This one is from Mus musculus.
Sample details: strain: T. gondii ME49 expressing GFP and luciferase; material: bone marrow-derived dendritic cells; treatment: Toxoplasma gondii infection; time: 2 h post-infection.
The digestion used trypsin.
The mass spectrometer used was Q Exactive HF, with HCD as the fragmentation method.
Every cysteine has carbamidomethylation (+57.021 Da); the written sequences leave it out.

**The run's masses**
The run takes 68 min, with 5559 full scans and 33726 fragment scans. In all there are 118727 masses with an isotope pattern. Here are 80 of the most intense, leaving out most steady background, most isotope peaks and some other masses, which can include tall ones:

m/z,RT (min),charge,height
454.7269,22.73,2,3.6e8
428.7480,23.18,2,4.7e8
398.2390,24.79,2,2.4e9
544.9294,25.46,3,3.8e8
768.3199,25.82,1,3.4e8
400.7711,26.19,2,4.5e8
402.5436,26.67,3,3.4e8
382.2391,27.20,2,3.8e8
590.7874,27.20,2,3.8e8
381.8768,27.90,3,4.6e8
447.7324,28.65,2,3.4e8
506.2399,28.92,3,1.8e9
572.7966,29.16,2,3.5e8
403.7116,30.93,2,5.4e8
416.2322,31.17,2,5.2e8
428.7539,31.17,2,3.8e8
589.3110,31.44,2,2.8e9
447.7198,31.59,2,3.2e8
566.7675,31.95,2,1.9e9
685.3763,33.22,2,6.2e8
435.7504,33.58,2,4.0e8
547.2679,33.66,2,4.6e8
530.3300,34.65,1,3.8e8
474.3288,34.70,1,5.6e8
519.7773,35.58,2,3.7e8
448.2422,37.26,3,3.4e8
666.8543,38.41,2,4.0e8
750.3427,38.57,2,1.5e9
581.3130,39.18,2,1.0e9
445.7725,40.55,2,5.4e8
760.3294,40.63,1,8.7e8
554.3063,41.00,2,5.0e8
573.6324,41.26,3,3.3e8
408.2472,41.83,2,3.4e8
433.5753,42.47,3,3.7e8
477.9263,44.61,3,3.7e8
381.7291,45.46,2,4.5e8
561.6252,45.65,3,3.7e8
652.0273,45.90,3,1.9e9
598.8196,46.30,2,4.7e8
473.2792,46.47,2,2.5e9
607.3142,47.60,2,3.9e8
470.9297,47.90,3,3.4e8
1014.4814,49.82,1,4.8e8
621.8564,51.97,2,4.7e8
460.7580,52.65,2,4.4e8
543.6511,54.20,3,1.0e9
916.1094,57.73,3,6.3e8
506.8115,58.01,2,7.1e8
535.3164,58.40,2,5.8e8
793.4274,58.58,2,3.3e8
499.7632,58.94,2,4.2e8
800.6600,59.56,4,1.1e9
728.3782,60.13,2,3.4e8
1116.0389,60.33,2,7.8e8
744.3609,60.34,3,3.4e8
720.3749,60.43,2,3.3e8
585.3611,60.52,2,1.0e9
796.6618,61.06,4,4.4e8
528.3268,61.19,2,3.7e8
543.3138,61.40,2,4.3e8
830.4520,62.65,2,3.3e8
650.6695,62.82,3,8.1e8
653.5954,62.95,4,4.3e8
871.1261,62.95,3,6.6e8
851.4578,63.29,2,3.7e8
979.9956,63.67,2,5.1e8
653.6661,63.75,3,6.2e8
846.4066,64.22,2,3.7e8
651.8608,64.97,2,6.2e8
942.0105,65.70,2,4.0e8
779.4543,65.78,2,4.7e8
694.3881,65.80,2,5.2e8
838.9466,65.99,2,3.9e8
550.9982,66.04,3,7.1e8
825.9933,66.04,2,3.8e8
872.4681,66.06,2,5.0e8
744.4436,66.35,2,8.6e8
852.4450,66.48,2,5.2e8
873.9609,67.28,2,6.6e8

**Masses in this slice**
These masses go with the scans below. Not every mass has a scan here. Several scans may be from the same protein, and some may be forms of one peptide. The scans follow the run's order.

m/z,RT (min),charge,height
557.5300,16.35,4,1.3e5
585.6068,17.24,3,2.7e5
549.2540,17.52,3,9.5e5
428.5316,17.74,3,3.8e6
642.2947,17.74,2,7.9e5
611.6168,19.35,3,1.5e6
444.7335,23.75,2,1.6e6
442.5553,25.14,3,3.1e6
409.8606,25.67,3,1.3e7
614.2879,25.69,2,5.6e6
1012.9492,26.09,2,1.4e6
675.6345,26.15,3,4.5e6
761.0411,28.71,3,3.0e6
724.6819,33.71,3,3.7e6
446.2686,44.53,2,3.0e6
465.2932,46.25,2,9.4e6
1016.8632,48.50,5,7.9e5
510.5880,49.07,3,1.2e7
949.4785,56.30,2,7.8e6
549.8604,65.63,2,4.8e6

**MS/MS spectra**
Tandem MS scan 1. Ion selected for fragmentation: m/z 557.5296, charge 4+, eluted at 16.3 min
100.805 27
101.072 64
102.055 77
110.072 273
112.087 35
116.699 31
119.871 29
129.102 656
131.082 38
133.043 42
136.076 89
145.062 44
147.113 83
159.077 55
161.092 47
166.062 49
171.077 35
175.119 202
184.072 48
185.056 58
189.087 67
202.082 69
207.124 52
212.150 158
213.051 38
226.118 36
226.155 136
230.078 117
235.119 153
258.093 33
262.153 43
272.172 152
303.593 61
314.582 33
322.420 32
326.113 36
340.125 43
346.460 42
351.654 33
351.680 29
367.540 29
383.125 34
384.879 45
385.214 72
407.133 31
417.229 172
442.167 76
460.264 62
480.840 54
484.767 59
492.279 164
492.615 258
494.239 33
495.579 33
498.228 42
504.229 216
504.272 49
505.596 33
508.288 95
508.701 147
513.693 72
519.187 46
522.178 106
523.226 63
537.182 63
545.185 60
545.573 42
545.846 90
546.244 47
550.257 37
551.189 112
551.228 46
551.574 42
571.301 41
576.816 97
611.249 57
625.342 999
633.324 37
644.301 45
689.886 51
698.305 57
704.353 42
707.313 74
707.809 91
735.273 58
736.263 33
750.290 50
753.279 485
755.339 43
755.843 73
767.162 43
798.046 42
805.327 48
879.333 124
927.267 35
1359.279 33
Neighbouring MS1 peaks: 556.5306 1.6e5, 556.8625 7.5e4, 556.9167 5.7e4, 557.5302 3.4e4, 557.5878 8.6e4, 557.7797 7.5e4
Labelled peaks:
175.12,y1
272.17,y7³⁺
508.29,y9²⁺
576.82,y10²⁺
384.88,y10³⁺
625.34,y11²⁺
417.23,y11³⁺
492.28,y13³⁺
551.23,b5
753.28,b7
707.31,b13²⁺
735.27,b7-H2O
736.26,b7-NH3
698.31,b13-H2O²⁺
171.08,a2
523.23,a5
340.13,int. HSD
460.26,int. PKPH
101.07,imm Q
110.07,imm H
112.09,imm R-NH3
492.62,y13³⁺ iso1
707.81,b13²⁺ iso1
Rank 1: (pyro)-QSSQHSDPKPHSNRPSTVVR
ID confidence: fairly high
Other candidates: none close
Protein: Katanin p60 ATPase-containing subunit A1 (Katna1, Q9WV86)

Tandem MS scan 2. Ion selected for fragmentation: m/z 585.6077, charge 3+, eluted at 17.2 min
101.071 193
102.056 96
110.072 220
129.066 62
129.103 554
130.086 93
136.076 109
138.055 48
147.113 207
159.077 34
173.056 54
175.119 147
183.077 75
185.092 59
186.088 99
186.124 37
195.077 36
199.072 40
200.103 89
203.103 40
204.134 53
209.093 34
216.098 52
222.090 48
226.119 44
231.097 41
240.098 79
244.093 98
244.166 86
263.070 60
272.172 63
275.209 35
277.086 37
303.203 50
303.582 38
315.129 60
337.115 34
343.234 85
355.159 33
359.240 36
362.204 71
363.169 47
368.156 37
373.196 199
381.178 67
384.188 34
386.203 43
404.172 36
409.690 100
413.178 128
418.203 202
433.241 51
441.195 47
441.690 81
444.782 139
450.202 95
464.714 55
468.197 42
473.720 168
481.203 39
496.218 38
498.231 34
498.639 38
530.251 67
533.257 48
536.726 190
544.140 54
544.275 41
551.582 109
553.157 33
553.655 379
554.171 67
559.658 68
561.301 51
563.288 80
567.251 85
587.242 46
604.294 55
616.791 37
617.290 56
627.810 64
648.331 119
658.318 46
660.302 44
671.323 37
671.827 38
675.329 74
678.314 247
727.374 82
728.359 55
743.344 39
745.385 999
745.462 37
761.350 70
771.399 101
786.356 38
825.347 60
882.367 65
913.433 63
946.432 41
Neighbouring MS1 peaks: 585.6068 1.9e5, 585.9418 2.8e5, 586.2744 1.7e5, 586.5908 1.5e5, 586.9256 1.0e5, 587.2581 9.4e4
Labelled peaks:
147.11,y1
362.20,y3
433.24,y4
561.30,y5
648.33,y6
745.39,y7
373.20,y7²⁺
363.17,b3
450.20,b4
563.29,b5
678.31,b6
825.35,b7
413.18,b7²⁺
882.37,b8
441.69,b8²⁺
129.10,y1-H2O
130.09,y1-NH3
544.28,y5-NH3
727.37,y7-H2O
728.36,y7-NH3
913.43,y9-NH3
530.25,y10-H2O²⁺
386.20,b4-CH4SO
660.30,b6-H2O
761.35,b7-CH4SO
404.17,b7-H2O²⁺
946.43,b9-CH4SO
384.19,int. PSQA
498.23,int. PSQAN
101.07,imm Q
Rank 1: KSM(ox)SLDM(ox)GQPSQANTK
ID confidence: high
Other candidates: none close
Protein: Neurofibromin (Nf1, Q04690)

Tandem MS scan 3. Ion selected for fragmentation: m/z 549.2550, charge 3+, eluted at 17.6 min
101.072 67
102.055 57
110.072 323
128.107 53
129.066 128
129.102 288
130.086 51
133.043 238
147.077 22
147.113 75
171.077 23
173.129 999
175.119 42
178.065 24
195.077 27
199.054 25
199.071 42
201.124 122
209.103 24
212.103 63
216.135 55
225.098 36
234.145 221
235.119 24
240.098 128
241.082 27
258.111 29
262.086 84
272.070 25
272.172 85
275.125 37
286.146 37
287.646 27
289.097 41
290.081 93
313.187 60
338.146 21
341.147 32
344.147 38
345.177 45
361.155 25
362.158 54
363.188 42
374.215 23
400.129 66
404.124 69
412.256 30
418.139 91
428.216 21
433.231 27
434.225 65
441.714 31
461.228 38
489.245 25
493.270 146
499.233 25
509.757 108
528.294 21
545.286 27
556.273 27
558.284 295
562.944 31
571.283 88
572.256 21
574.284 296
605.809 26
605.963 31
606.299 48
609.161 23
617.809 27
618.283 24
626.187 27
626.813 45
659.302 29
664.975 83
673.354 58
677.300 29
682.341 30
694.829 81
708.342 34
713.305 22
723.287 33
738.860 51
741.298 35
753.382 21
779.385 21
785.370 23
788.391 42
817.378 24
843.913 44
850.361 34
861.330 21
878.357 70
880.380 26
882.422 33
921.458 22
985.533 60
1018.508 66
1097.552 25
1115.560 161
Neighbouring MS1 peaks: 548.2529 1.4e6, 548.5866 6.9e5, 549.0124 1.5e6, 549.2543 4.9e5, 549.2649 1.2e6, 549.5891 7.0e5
Labelled peaks:
147.11,y1
234.15,y2
363.19,y3
574.28,y5
287.65,y5²⁺
673.35,y6
985.53,y9
493.27,y9²⁺
694.83,y12²⁺
258.11,b2
418.14,b3
129.10,y1-H2O
130.09,y1-NH3
216.14,y2-H2O
345.18,y3-H2O
556.27,y5-H2O
605.81,y11-H2O²⁺
606.30,y11-NH3²⁺
240.10,b2-H2O
241.08,b2-NH3
400.13,b3-H2O
102.06,a1
313.19,int. PSK
341.15,int. QDP
404.12,int. CQD
412.26,int. PSKV
428.22,int. DPSK
101.07,imm Q
133.04,imm C(cam)
Rank 1: EQCQDPSKVPNESK
ID confidence: high
Other candidates: none close
Protein: Nicastrin (Ncstn, P57716)

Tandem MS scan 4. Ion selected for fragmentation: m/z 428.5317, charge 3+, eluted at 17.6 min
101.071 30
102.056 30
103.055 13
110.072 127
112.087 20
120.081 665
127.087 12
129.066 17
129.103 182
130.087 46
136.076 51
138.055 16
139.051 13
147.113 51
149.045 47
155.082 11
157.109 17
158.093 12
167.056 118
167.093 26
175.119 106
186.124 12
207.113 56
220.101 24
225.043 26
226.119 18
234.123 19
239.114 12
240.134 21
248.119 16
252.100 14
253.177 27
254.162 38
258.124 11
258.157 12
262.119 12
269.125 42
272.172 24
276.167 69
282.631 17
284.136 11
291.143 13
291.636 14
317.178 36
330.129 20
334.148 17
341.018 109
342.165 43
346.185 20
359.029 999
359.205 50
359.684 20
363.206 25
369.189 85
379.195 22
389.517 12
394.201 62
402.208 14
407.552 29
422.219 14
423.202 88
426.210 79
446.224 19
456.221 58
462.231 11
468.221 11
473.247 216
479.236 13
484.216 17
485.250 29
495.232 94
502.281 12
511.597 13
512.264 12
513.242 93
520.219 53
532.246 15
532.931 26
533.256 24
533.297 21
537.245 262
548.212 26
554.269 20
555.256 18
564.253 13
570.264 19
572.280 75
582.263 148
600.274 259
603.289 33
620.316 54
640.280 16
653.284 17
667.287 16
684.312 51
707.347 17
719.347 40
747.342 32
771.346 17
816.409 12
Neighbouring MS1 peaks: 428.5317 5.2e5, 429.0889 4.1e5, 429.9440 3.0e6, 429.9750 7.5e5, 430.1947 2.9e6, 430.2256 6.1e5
Labelled peaks:
175.12,y1
276.17,y2
423.20,y3
537.25,y4
269.13,y4²⁺
684.31,y5
771.35,y6
254.16,b2
369.19,b3
426.21,b4
513.24,b5
600.27,b6
747.34,b7
157.11,y1-H2O
158.09,y1-NH3
258.16,y2-H2O
359.21,y3-CH4SO
473.25,y4-CH4SO
520.22,y4-NH3
620.32,y5-CH4SO
667.29,y5-NH3
334.15,y5-NH3²⁺
707.35,y6-CH4SO
495.23,b5-H2O
248.12,b5-H2O²⁺
582.26,b6-H2O
291.64,b6-H2O²⁺
485.25,a5
572.28,a6
719.35,a7
112.09,imm R-NH3
120.08,imm F
Rank 1: RPDGSSFNM(ox)TR
ID confidence: high
Other candidates: none close
Protein: Fructose-bisphosphate aldolase (Aldoa, A6ZI44)

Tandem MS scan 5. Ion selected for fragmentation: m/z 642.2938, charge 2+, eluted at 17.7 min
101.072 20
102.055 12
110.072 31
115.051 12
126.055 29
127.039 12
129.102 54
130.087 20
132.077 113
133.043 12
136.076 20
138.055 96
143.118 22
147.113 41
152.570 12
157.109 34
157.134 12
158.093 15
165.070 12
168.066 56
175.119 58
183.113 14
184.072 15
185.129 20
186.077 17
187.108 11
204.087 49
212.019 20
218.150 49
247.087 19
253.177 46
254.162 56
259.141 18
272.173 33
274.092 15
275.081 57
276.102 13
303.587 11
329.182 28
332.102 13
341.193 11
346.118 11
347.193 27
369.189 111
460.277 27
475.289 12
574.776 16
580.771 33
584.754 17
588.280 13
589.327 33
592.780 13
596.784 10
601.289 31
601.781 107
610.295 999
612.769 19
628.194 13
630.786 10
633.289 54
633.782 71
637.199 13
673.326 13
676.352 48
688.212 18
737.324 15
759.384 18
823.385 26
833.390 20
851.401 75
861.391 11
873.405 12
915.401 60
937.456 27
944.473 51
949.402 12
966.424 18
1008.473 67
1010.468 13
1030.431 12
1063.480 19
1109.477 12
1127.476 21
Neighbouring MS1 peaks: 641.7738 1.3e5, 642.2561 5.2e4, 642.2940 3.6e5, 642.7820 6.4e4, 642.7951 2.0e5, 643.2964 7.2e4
Same neutral mass as scan 4, in a different charge state and at about the same time. Shared peaks include that scan's b2, b3 and y1.
Labelled peaks:
175.12,y1
915.40,y8
1030.43,y9
1127.48,y10
254.16,b2
369.19,b3
861.39,b8
1109.48,b10
157.11,y1-H2O
158.09,y1-NH3
259.14,y2-NH3
851.40,y8-CH4SO
966.42,y9-CH4SO
1063.48,y10-CH4SO
341.19,a3
833.39,a8
610.30,prec-CH4SO²⁺
633.29,prec-H2O²⁺
633.78,prec-NH3²⁺
Rank 1: RPDGSSFNM(ox)TR
ID confidence: fairly high
Other candidates: none close
Protein: Fructose-bisphosphate aldolase (Aldoa, A6ZI44)
Likely also present: NCGQM(ox)SEIEAK (2+), giving y1 147.11, y2 218.15, b2 275.08, b3 332.10, y3 347.19, y4 460.28, y6 676.35, y7 823.39, y9 1008.47

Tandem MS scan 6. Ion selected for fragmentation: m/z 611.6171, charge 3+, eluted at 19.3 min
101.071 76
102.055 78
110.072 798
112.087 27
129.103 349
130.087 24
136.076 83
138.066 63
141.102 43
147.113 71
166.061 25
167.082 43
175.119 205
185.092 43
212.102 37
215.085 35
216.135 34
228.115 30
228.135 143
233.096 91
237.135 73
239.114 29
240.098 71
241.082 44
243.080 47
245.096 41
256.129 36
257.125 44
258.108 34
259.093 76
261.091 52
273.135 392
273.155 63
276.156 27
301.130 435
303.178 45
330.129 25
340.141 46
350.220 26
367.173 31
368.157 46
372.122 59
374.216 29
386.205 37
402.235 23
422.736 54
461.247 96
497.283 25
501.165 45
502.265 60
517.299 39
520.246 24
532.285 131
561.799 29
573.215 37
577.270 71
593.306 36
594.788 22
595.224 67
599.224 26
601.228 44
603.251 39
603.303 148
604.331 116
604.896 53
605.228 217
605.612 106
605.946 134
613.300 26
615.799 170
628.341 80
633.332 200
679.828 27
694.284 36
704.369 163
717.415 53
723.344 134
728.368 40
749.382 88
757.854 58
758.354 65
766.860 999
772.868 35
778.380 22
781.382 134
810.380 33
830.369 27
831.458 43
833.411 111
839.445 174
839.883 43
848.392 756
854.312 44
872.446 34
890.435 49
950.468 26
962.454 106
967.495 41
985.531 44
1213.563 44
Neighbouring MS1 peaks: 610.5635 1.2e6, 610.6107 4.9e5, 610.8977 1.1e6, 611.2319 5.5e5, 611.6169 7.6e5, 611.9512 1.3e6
Labelled peaks:
175.12,y1
502.27,y4
422.74,y7²⁺
615.80,y10²⁺
679.83,y11²⁺
723.34,y12²⁺
766.86,y13²⁺
848.39,y14²⁺
301.13,b2
603.25,b5
728.37,y6-NH3
1213.56,y10-NH3
757.85,y13-H2O²⁺
758.35,y13-NH3²⁺
839.88,y14-NH3²⁺
273.14,a2
605.61,prec-H2O³⁺
605.95,prec-NH3³⁺
101.07,imm Q
102.06,imm E
110.07,imm H
112.09,imm R-NH3
136.08,imm Y
Rank 1: HYSSQPCEVSRPTER
ID confidence: high
Other candidates: none close
Protein: Signal transducer and activator of transcription 4 (Stat4, P42228)

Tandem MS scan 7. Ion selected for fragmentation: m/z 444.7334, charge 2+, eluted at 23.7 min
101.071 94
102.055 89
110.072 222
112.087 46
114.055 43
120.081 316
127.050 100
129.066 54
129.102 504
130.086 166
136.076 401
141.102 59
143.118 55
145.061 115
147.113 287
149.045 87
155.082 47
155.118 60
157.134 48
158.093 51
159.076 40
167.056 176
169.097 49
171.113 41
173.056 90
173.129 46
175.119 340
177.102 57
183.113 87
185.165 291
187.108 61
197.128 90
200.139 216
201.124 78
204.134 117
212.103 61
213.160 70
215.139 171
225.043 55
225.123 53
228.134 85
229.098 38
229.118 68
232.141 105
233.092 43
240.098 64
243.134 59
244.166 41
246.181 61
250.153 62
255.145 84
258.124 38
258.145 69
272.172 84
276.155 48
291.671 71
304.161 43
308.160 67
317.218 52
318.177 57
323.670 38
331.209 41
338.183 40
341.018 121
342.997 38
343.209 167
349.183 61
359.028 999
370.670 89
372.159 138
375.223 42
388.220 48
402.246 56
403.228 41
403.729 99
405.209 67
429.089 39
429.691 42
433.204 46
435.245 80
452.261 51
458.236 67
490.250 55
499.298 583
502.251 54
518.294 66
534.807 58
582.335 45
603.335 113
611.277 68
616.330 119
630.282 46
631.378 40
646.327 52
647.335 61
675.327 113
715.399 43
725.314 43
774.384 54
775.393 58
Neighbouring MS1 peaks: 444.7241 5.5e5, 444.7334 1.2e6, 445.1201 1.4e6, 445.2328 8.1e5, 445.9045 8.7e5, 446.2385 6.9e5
Labelled peaks:
175.12,y1
232.14,y2
331.21,y3
402.25,y4
499.30,y5
250.15,y5²⁺
323.67,y6²⁺
243.13,b2
158.09,y1-NH3
582.34,y6-CH4SO
291.67,y6-CH4SO²⁺
225.12,b2-H2O
372.16,b3-H2O
102.06,a1
215.14,a2
112.09,imm R-NH3
Rank 1: ELM(ox)PAVGR
ID confidence: high
Other candidates: none close
Protein: Probable E3 ubiquitin-protein ligase HERC4 (Herc4, Q6PAV2)

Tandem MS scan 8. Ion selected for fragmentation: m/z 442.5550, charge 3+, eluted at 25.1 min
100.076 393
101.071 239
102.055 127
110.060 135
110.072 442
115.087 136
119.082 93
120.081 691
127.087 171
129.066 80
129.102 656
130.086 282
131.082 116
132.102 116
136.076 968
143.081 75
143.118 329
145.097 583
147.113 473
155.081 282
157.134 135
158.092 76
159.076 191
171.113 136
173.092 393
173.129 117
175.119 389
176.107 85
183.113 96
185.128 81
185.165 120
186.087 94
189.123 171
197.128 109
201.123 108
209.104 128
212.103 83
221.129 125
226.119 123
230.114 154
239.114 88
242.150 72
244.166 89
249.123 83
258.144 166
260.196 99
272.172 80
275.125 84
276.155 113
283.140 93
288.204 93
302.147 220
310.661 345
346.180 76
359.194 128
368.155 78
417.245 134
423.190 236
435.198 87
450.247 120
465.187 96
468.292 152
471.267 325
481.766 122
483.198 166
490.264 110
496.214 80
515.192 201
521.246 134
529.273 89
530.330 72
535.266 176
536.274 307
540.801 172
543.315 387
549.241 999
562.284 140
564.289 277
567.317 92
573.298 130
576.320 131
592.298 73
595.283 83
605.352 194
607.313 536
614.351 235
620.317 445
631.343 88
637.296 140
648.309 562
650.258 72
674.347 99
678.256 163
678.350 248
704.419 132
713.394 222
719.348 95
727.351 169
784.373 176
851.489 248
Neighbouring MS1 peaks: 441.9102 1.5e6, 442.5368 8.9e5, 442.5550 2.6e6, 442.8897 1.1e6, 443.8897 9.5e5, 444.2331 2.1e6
Labelled peaks:
147.11,y1
276.16,y2
423.19,y3
536.27,y4
607.31,y5
678.35,y6
435.20,b3
549.24,b4
275.13,b4²⁺
648.31,b5
719.35,b6
129.10,y1-H2O
130.09,y1-NH3
258.14,y2-H2O
359.19,y3-CH4SO
543.32,y5-CH4SO
614.35,y6-CH4SO
521.25,a4
620.32,a5
242.15,int. VAA
102.06,imm E
136.08,imm Y
Rank 1: YRDNVAALM(ox)EK
ID confidence: high
Other candidates: none close
Protein: Serine/threonine-protein kinase VRK1 (Vrk1, Q80X41)

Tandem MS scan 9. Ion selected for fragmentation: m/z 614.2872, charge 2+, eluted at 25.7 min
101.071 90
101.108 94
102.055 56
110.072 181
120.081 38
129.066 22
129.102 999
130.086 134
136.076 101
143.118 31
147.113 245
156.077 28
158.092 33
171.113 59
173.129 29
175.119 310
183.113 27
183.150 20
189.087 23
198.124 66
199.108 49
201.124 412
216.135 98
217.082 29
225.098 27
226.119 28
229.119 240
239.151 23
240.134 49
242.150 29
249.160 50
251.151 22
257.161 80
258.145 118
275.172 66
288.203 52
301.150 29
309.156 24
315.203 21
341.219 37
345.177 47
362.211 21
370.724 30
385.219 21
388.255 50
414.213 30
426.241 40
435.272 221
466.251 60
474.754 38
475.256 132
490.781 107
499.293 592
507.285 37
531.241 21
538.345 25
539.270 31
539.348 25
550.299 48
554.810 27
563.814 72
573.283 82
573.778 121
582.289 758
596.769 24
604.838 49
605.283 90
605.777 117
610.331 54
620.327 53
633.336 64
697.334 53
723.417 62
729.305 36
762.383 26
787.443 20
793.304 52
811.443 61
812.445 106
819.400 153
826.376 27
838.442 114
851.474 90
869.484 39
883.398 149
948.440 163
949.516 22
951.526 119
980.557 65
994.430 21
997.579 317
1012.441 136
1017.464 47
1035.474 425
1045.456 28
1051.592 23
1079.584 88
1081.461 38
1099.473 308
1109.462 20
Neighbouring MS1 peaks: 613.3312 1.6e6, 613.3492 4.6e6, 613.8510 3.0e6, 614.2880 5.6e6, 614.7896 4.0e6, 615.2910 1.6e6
Labelled peaks:
175.12,y1
288.20,y2
435.27,y3
550.30,y4
697.33,y5
826.38,y6
883.40,y7
1012.44,y8
1099.47,y9
216.14,b2
345.18,b3
531.24,b5
793.30,b7
158.09,y1-NH3
633.34,y5-CH4SO
762.38,y6-CH4SO
819.40,y7-CH4SO
948.44,y8-CH4SO
994.43,y8-H2O
1035.47,y9-CH4SO
1081.46,y9-H2O
198.12,b2-H2O
199.11,b2-NH3
729.31,b7-CH4SO
101.11,a1
582.29,prec-CH4SO²⁺
605.28,prec-H2O²⁺
605.78,prec-NH3²⁺
102.06,imm E
120.08,imm F
Rank 1: KSEGEM(ox)DFLR
ID confidence: high
Other candidates: none close
Protein: Eukaryotic translation initiation factor 3 subunit L (Eif3l, Q8QZY1)
Likely also present: VEPLRNELQK (2+), giving y1 147.11, b2 229.12, y2 275.17, y3 388.26, y6 787.44, b7 838.44, b8 951.53, y8 997.58, b9 1079.58

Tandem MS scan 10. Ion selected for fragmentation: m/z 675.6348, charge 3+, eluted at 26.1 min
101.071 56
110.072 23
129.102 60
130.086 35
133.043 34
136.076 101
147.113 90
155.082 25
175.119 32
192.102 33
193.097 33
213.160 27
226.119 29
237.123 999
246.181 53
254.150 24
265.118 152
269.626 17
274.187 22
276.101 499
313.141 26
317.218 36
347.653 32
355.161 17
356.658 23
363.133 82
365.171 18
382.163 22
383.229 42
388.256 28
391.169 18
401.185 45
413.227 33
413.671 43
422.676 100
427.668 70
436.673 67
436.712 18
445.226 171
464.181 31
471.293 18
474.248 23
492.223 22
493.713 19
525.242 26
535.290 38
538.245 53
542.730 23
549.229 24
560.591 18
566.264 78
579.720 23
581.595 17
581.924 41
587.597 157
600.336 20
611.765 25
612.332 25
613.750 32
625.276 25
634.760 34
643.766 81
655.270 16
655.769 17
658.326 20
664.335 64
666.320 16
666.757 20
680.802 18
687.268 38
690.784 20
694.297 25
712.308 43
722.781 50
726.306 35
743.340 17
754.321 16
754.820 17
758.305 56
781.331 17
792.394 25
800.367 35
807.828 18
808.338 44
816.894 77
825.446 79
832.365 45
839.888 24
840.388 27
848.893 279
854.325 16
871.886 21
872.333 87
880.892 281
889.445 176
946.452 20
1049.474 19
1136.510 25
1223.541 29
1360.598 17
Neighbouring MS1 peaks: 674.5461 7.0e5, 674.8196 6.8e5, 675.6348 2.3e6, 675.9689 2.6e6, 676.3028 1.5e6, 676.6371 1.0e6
Labelled peaks:
147.11,y1
246.18,y2
317.22,y3
388.26,y4
535.29,y5
664.34,y6
792.39,y7
889.45,y8
445.23,y8²⁺
1049.47,y9
525.24,y9²⁺
1136.51,y10
1223.54,y11
1360.60,y12
680.80,y12²⁺
754.32,y13²⁺
832.37,y15²⁺
880.89,y16²⁺
587.60,y16³⁺
265.12,b2
129.10,y1-H2O
130.09,y1-NH3
471.29,y5-CH4SO
600.34,y6-CH4SO
825.45,y8-CH4SO
413.23,y8-CH4SO²⁺
436.71,y8-NH3²⁺
800.37,y15-CH4SO²⁺
848.89,y16-CH4SO²⁺
871.89,y16-H2O²⁺
401.19,b4-H2O
237.12,a2
155.08,int. PG
226.12,int. PQ
254.15,int. PGV
355.16,int. PQE
538.25,int. PGVM(ox)H
625.28,int. PGVM(ox)HS
101.07,imm Q
110.07,imm H
133.04,imm C(cam)
136.08,imm Y
754.82,y13²⁺ iso1
Rank 1: TYPGVM(ox)HSSCPQEM(ox)AAVK
ID confidence: high
Other candidates: none close
Protein: Acyl-protein thioesterase 2 (Lypla2, Q9WTL7)

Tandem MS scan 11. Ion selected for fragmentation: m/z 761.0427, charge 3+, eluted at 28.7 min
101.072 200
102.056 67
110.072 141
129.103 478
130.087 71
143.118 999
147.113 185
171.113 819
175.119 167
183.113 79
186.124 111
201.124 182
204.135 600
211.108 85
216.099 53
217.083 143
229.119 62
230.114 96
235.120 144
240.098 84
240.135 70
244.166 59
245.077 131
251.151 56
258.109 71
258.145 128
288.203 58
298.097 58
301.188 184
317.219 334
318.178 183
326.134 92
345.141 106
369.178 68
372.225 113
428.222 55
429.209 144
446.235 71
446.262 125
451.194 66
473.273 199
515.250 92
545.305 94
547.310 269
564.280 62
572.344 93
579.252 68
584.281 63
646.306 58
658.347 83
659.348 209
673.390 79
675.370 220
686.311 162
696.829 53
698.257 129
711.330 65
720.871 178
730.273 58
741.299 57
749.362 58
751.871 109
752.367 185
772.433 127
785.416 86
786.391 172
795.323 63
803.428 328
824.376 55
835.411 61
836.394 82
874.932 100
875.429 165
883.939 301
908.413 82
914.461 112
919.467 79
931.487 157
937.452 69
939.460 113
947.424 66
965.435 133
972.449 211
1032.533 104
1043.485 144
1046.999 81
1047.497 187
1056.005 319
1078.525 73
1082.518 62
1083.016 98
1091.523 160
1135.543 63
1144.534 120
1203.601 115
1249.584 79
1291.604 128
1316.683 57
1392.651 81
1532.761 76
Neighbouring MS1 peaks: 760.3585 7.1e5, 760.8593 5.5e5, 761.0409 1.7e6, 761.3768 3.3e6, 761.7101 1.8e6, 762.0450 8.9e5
Labelled peaks:
147.11,y1
204.14,y2
317.22,y3
446.26,y4
547.31,y5
675.37,y6
803.43,y7
931.49,y8
1032.53,y9
1203.60,y11
1316.68,y12
1532.76,y14
835.41,y15²⁺
883.94,y16²⁺
1056.01,y19²⁺
1091.52,y20²⁺
171.11,b2
258.15,b3
515.25,b5
749.36,b7
836.39,b8
965.44,b9
1078.53,b10
1135.54,b11
1249.58,b12
129.10,y1-H2O
130.09,y1-NH3
186.12,y2-H2O
658.35,y6-NH3
785.42,y7-H2O
914.46,y8-NH3
874.93,y16-H2O²⁺
875.43,y16-NH3²⁺
939.46,y17-NH3²⁺
1047.00,y19-H2O²⁺
1047.50,y19-NH3²⁺
1082.52,y20-H2O²⁺
1083.02,y20-NH3²⁺
240.14,b3-H2O
369.18,b4-H2O
947.42,b9-H2O
143.12,a2
216.10,int. NT
217.08,int. SE
230.11,int. TQ
235.12,int. PH
240.10,int. EQ-H2O
258.11,int. EQ
345.14,int. SEQ
451.19,int. PHSE
564.28,int. PHSEL
101.07,imm Q
102.06,imm E
110.07,imm H
Rank 1: VASEQPHSELGNTQQQTELGK
ID confidence: high
Other candidates: none close
Protein: Fructose-bisphosphate aldolase (Aldoa, A6ZI44)

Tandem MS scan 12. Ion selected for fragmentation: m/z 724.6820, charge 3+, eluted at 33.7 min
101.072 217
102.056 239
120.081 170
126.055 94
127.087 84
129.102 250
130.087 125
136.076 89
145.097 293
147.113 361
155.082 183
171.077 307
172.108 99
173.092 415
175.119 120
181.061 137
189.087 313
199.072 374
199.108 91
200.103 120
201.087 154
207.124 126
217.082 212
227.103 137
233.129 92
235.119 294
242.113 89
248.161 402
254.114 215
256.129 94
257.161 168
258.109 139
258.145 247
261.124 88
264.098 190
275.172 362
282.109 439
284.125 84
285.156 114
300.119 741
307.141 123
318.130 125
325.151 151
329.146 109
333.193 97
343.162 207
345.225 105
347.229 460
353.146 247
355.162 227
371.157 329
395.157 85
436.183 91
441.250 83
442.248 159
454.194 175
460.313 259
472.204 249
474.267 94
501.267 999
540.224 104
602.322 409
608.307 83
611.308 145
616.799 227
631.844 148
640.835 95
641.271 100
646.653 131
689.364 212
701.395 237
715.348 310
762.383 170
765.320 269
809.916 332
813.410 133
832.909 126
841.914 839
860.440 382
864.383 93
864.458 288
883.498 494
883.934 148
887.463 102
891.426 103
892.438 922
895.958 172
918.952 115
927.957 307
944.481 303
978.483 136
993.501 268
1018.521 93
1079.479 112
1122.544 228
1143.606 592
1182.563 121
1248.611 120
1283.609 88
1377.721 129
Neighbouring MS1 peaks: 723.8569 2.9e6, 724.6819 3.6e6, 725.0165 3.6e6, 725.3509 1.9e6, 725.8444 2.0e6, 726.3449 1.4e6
Labelled peaks:
147.11,y1
275.17,y2
501.27,y4
883.50,y8
442.25,y8²⁺
1143.61,y10
640.84,y11²⁺
1377.72,y12
689.36,y12²⁺
813.41,y14²⁺
841.91,y15²⁺
892.44,y16²⁺
927.96,y17²⁺
978.48,y18²⁺
217.08,b2
318.13,b3
129.10,y1-H2O
130.09,y1-NH3
257.16,y2-H2O
258.15,y2-NH3
809.92,y15-CH4SO²⁺
832.91,y15-H2O²⁺
860.44,y16-CH4SO²⁺
883.93,y16-NH3²⁺
895.96,y17-CH4SO²⁺
918.95,y17-H2O²⁺
199.07,b2-H2O
300.12,b3-H2O
371.16,b4-H2O
472.20,b5-H2O
102.06,a1
189.09,a2
145.10,int. TA-CO
155.08,int. TA-H2O
173.09,int. TA
199.11,int. TP
207.12,int. PH-CO
227.10,int. PE
233.13,int. PY-CO
235.12,int. PH
258.11,int. EQ
261.12,int. PY
355.16,int. PEQ
101.07,imm Q
136.08,imm Y
Rank 1: ESTATGTM(ox)PHPYPALTPEQK
ID confidence: high
Other candidates: none close
Protein: Fructose-bisphosphate aldolase (Aldoa, A6ZI44)

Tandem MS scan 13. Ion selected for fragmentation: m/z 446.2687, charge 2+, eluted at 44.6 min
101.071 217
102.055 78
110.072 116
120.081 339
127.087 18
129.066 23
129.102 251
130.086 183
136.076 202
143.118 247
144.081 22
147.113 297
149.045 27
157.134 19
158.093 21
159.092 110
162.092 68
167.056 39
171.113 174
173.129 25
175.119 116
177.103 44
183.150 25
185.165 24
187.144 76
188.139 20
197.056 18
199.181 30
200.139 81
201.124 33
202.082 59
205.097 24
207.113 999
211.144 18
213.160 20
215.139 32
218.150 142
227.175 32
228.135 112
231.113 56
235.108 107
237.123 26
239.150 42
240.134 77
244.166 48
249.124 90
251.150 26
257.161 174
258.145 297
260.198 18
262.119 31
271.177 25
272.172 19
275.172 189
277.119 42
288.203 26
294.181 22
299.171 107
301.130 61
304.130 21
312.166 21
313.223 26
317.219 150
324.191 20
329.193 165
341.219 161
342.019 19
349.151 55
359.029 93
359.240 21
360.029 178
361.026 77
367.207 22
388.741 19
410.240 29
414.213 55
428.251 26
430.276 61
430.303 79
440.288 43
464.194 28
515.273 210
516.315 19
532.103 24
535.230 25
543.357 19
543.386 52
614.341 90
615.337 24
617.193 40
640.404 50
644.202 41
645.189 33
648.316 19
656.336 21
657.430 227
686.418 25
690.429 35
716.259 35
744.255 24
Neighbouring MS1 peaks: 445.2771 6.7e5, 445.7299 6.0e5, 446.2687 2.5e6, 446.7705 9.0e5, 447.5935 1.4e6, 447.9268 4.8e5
Labelled peaks:
147.11,y1
218.15,y2
317.22,y3
430.30,y4
543.39,y5
657.43,y6
235.11,b2
349.15,b3
129.10,y1-H2O
130.09,y1-NH3
200.14,y2-H2O
201.12,y2-NH3
640.40,y6-NH3
207.11,a2
341.22,int. NLI
440.29,int. NLIV
120.08,imm F
Rank 1: SFNLIVAK
ID confidence: high
Other candidates: none close
Protein: Carnitine O-palmitoyltransferase 2, mitochondrial (Cpt2, P52825)

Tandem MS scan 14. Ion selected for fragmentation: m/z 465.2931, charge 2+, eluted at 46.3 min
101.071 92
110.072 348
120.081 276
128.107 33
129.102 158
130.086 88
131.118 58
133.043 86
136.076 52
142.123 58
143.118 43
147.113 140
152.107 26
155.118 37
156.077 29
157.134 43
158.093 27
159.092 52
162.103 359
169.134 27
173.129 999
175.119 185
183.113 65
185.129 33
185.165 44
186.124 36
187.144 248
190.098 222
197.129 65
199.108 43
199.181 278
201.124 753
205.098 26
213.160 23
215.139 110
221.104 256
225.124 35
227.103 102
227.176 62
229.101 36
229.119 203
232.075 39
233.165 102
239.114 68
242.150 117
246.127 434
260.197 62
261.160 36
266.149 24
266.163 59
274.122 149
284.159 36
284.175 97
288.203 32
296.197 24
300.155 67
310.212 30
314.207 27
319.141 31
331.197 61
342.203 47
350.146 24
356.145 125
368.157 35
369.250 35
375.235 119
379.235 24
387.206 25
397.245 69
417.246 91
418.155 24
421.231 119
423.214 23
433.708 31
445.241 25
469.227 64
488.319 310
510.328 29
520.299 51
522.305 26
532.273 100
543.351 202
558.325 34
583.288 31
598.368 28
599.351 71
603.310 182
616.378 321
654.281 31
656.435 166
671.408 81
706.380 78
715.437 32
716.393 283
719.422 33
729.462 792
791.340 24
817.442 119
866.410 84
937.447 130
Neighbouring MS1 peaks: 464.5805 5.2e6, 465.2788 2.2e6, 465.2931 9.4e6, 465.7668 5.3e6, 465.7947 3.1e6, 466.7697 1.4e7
Labelled peaks:
175.12,y1
288.20,y2
375.24,y3
488.32,y4
616.38,y5
729.46,y6
201.12,b2
314.21,b3
158.09,y1-NH3
598.37,y5-H2O
599.35,y5-NH3
183.11,b2-H2O
296.20,b3-H2O
173.13,a2
101.07,imm Q
Rank 1: TVLQLSLR
ID confidence: high
Other candidates: none close
Protein: Serine/threonine-protein kinase VRK1 (Vrk1, Q80X41)
Likely also present: ILDIACWVHHK (3+), giving y1 147.11, b2 227.18, b3 342.20, y3 421.23, y4 520.30, y5 706.38, y6 866.41, y7 937.45

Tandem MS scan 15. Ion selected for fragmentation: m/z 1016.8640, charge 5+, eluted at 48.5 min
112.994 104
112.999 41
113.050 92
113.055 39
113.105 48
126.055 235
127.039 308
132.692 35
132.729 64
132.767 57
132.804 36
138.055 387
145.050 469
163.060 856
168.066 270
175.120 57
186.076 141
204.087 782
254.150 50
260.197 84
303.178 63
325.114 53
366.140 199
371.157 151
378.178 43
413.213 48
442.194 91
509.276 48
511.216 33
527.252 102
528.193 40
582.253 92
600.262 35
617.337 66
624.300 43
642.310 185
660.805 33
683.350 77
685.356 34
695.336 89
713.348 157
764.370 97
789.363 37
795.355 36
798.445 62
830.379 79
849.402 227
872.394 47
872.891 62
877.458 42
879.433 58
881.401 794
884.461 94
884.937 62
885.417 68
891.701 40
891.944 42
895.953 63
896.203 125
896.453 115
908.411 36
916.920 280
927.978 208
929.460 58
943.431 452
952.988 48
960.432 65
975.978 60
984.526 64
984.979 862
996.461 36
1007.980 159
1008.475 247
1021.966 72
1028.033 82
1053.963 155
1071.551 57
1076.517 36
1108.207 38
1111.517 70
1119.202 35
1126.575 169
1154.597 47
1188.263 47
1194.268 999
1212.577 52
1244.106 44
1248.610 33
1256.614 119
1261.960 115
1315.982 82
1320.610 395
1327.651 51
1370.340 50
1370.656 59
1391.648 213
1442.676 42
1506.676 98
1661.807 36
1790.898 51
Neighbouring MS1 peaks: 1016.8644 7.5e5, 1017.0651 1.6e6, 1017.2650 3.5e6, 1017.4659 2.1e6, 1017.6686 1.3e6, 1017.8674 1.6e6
Labelled peaks:
260.20,y2
884.46,y16²⁺
927.98,y17²⁺
984.53,y18²⁺
1028.03,y19²⁺
1071.55,y20²⁺
1244.11,y23²⁺
1126.58,y21-H2O²⁺
138.06,HexNAc fragment oxonium
168.07,HexNAc-2H2O oxonium
186.08,HexNAc-H2O oxonium
204.09,HexNAc oxonium
366.14,HexHexNAc oxonium
528.19,Hex2HexNAc oxonium
895.95,Y1⁴⁺
1194.27,Y1³⁺
1261.96,Y2³⁺
1315.98,Y3³⁺
1790.90,Y1²⁺
896.20,Y1⁴⁺ iso1
896.45,Y1⁴⁺ iso2
Rank 1: LLN(HexNAc2Hex8)ATHQIGCQSSISGDTGVIHVVEKEEDLK
ID confidence: fairly high
Other candidates: none close
Protein: Nicastrin (Ncstn, P57716)

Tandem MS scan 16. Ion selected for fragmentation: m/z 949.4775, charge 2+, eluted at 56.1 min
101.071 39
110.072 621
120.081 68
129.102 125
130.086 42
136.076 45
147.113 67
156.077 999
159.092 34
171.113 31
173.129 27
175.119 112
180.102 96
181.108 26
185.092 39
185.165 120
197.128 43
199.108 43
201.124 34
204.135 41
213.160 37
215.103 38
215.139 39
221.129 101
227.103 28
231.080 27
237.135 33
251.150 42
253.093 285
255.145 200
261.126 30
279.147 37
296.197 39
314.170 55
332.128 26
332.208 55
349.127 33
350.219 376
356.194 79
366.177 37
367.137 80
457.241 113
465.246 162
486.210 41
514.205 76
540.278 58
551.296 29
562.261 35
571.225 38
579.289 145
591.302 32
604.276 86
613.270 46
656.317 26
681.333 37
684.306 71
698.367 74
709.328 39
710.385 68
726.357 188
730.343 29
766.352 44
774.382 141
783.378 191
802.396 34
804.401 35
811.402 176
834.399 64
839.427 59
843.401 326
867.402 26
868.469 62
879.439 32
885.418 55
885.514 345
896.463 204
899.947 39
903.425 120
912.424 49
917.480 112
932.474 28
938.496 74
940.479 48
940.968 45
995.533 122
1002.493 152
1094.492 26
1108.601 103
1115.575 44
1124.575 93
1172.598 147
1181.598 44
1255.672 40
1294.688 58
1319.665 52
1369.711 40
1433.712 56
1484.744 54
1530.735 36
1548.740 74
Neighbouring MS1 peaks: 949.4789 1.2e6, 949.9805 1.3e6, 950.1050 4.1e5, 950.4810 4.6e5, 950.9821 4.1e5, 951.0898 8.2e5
Labelled peaks: none made
Rank 1: no reliable match

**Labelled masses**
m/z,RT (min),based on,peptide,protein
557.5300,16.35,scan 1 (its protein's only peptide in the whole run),(pyro)-QSSQHSDPKPHSNRPSTVVR,Katna1 (rests on one peptide)
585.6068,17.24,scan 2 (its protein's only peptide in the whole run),KSM(ox)SLDM(ox)GQPSQANTK,Nf1 (rests on one peptide)
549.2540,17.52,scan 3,EQCQDPSKVPNESK,Ncstn
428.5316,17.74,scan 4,RPDGSSFNM(ox)TR,Aldoa
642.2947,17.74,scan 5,RPDGSSFNM(ox)TR,Aldoa
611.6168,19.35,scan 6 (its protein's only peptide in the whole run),HYSSQPCEVSRPTER,Stat4 (rests on one peptide)
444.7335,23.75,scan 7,ELM(ox)PAVGR,Herc4
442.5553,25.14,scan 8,YRDNVAALM(ox)EK,Vrk1
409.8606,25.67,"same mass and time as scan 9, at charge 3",KSEGEM(ox)DFLR,Eif3l
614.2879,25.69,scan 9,KSEGEM(ox)DFLR,Eif3l
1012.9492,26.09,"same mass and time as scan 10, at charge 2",TYPGVM(ox)HSSCPQEM(ox)AAVK,Lypla2
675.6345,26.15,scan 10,TYPGVM(ox)HSSCPQEM(ox)AAVK,Lypla2
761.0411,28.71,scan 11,VASEQPHSELGNTQQQTELGK,Aldoa
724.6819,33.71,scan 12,ESTATGTM(ox)PHPYPALTPEQK,Aldoa
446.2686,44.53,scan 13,SFNLIVAK,Cpt2
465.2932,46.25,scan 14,TVLQLSLR,Vrk1
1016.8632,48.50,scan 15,LLN(HexNAc2Hex8)ATHQIGCQSSISGDTGVIHVVEKEEDLK,Ncstn
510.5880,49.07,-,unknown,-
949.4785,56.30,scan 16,unknown,-
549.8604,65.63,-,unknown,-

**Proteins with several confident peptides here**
- Scans 3 and 15: 2 peptides of Nicastrin (Ncstn, P57716). These scans cover residues 52-82 and 583-596 of its 708 residues.
- Scans 4, 5, 11 and 12: 3 peptides of Fructose-bisphosphate aldolase (Aldoa, A6ZI44). These scans cover residues 5-15 and 27-67 of its 418 residues.
- Scans 8 and 14: 2 peptides of Serine/threonine-protein kinase VRK1 (Vrk1, Q80X41). These scans cover residues 153-160 and 278-288 of its 440 residues.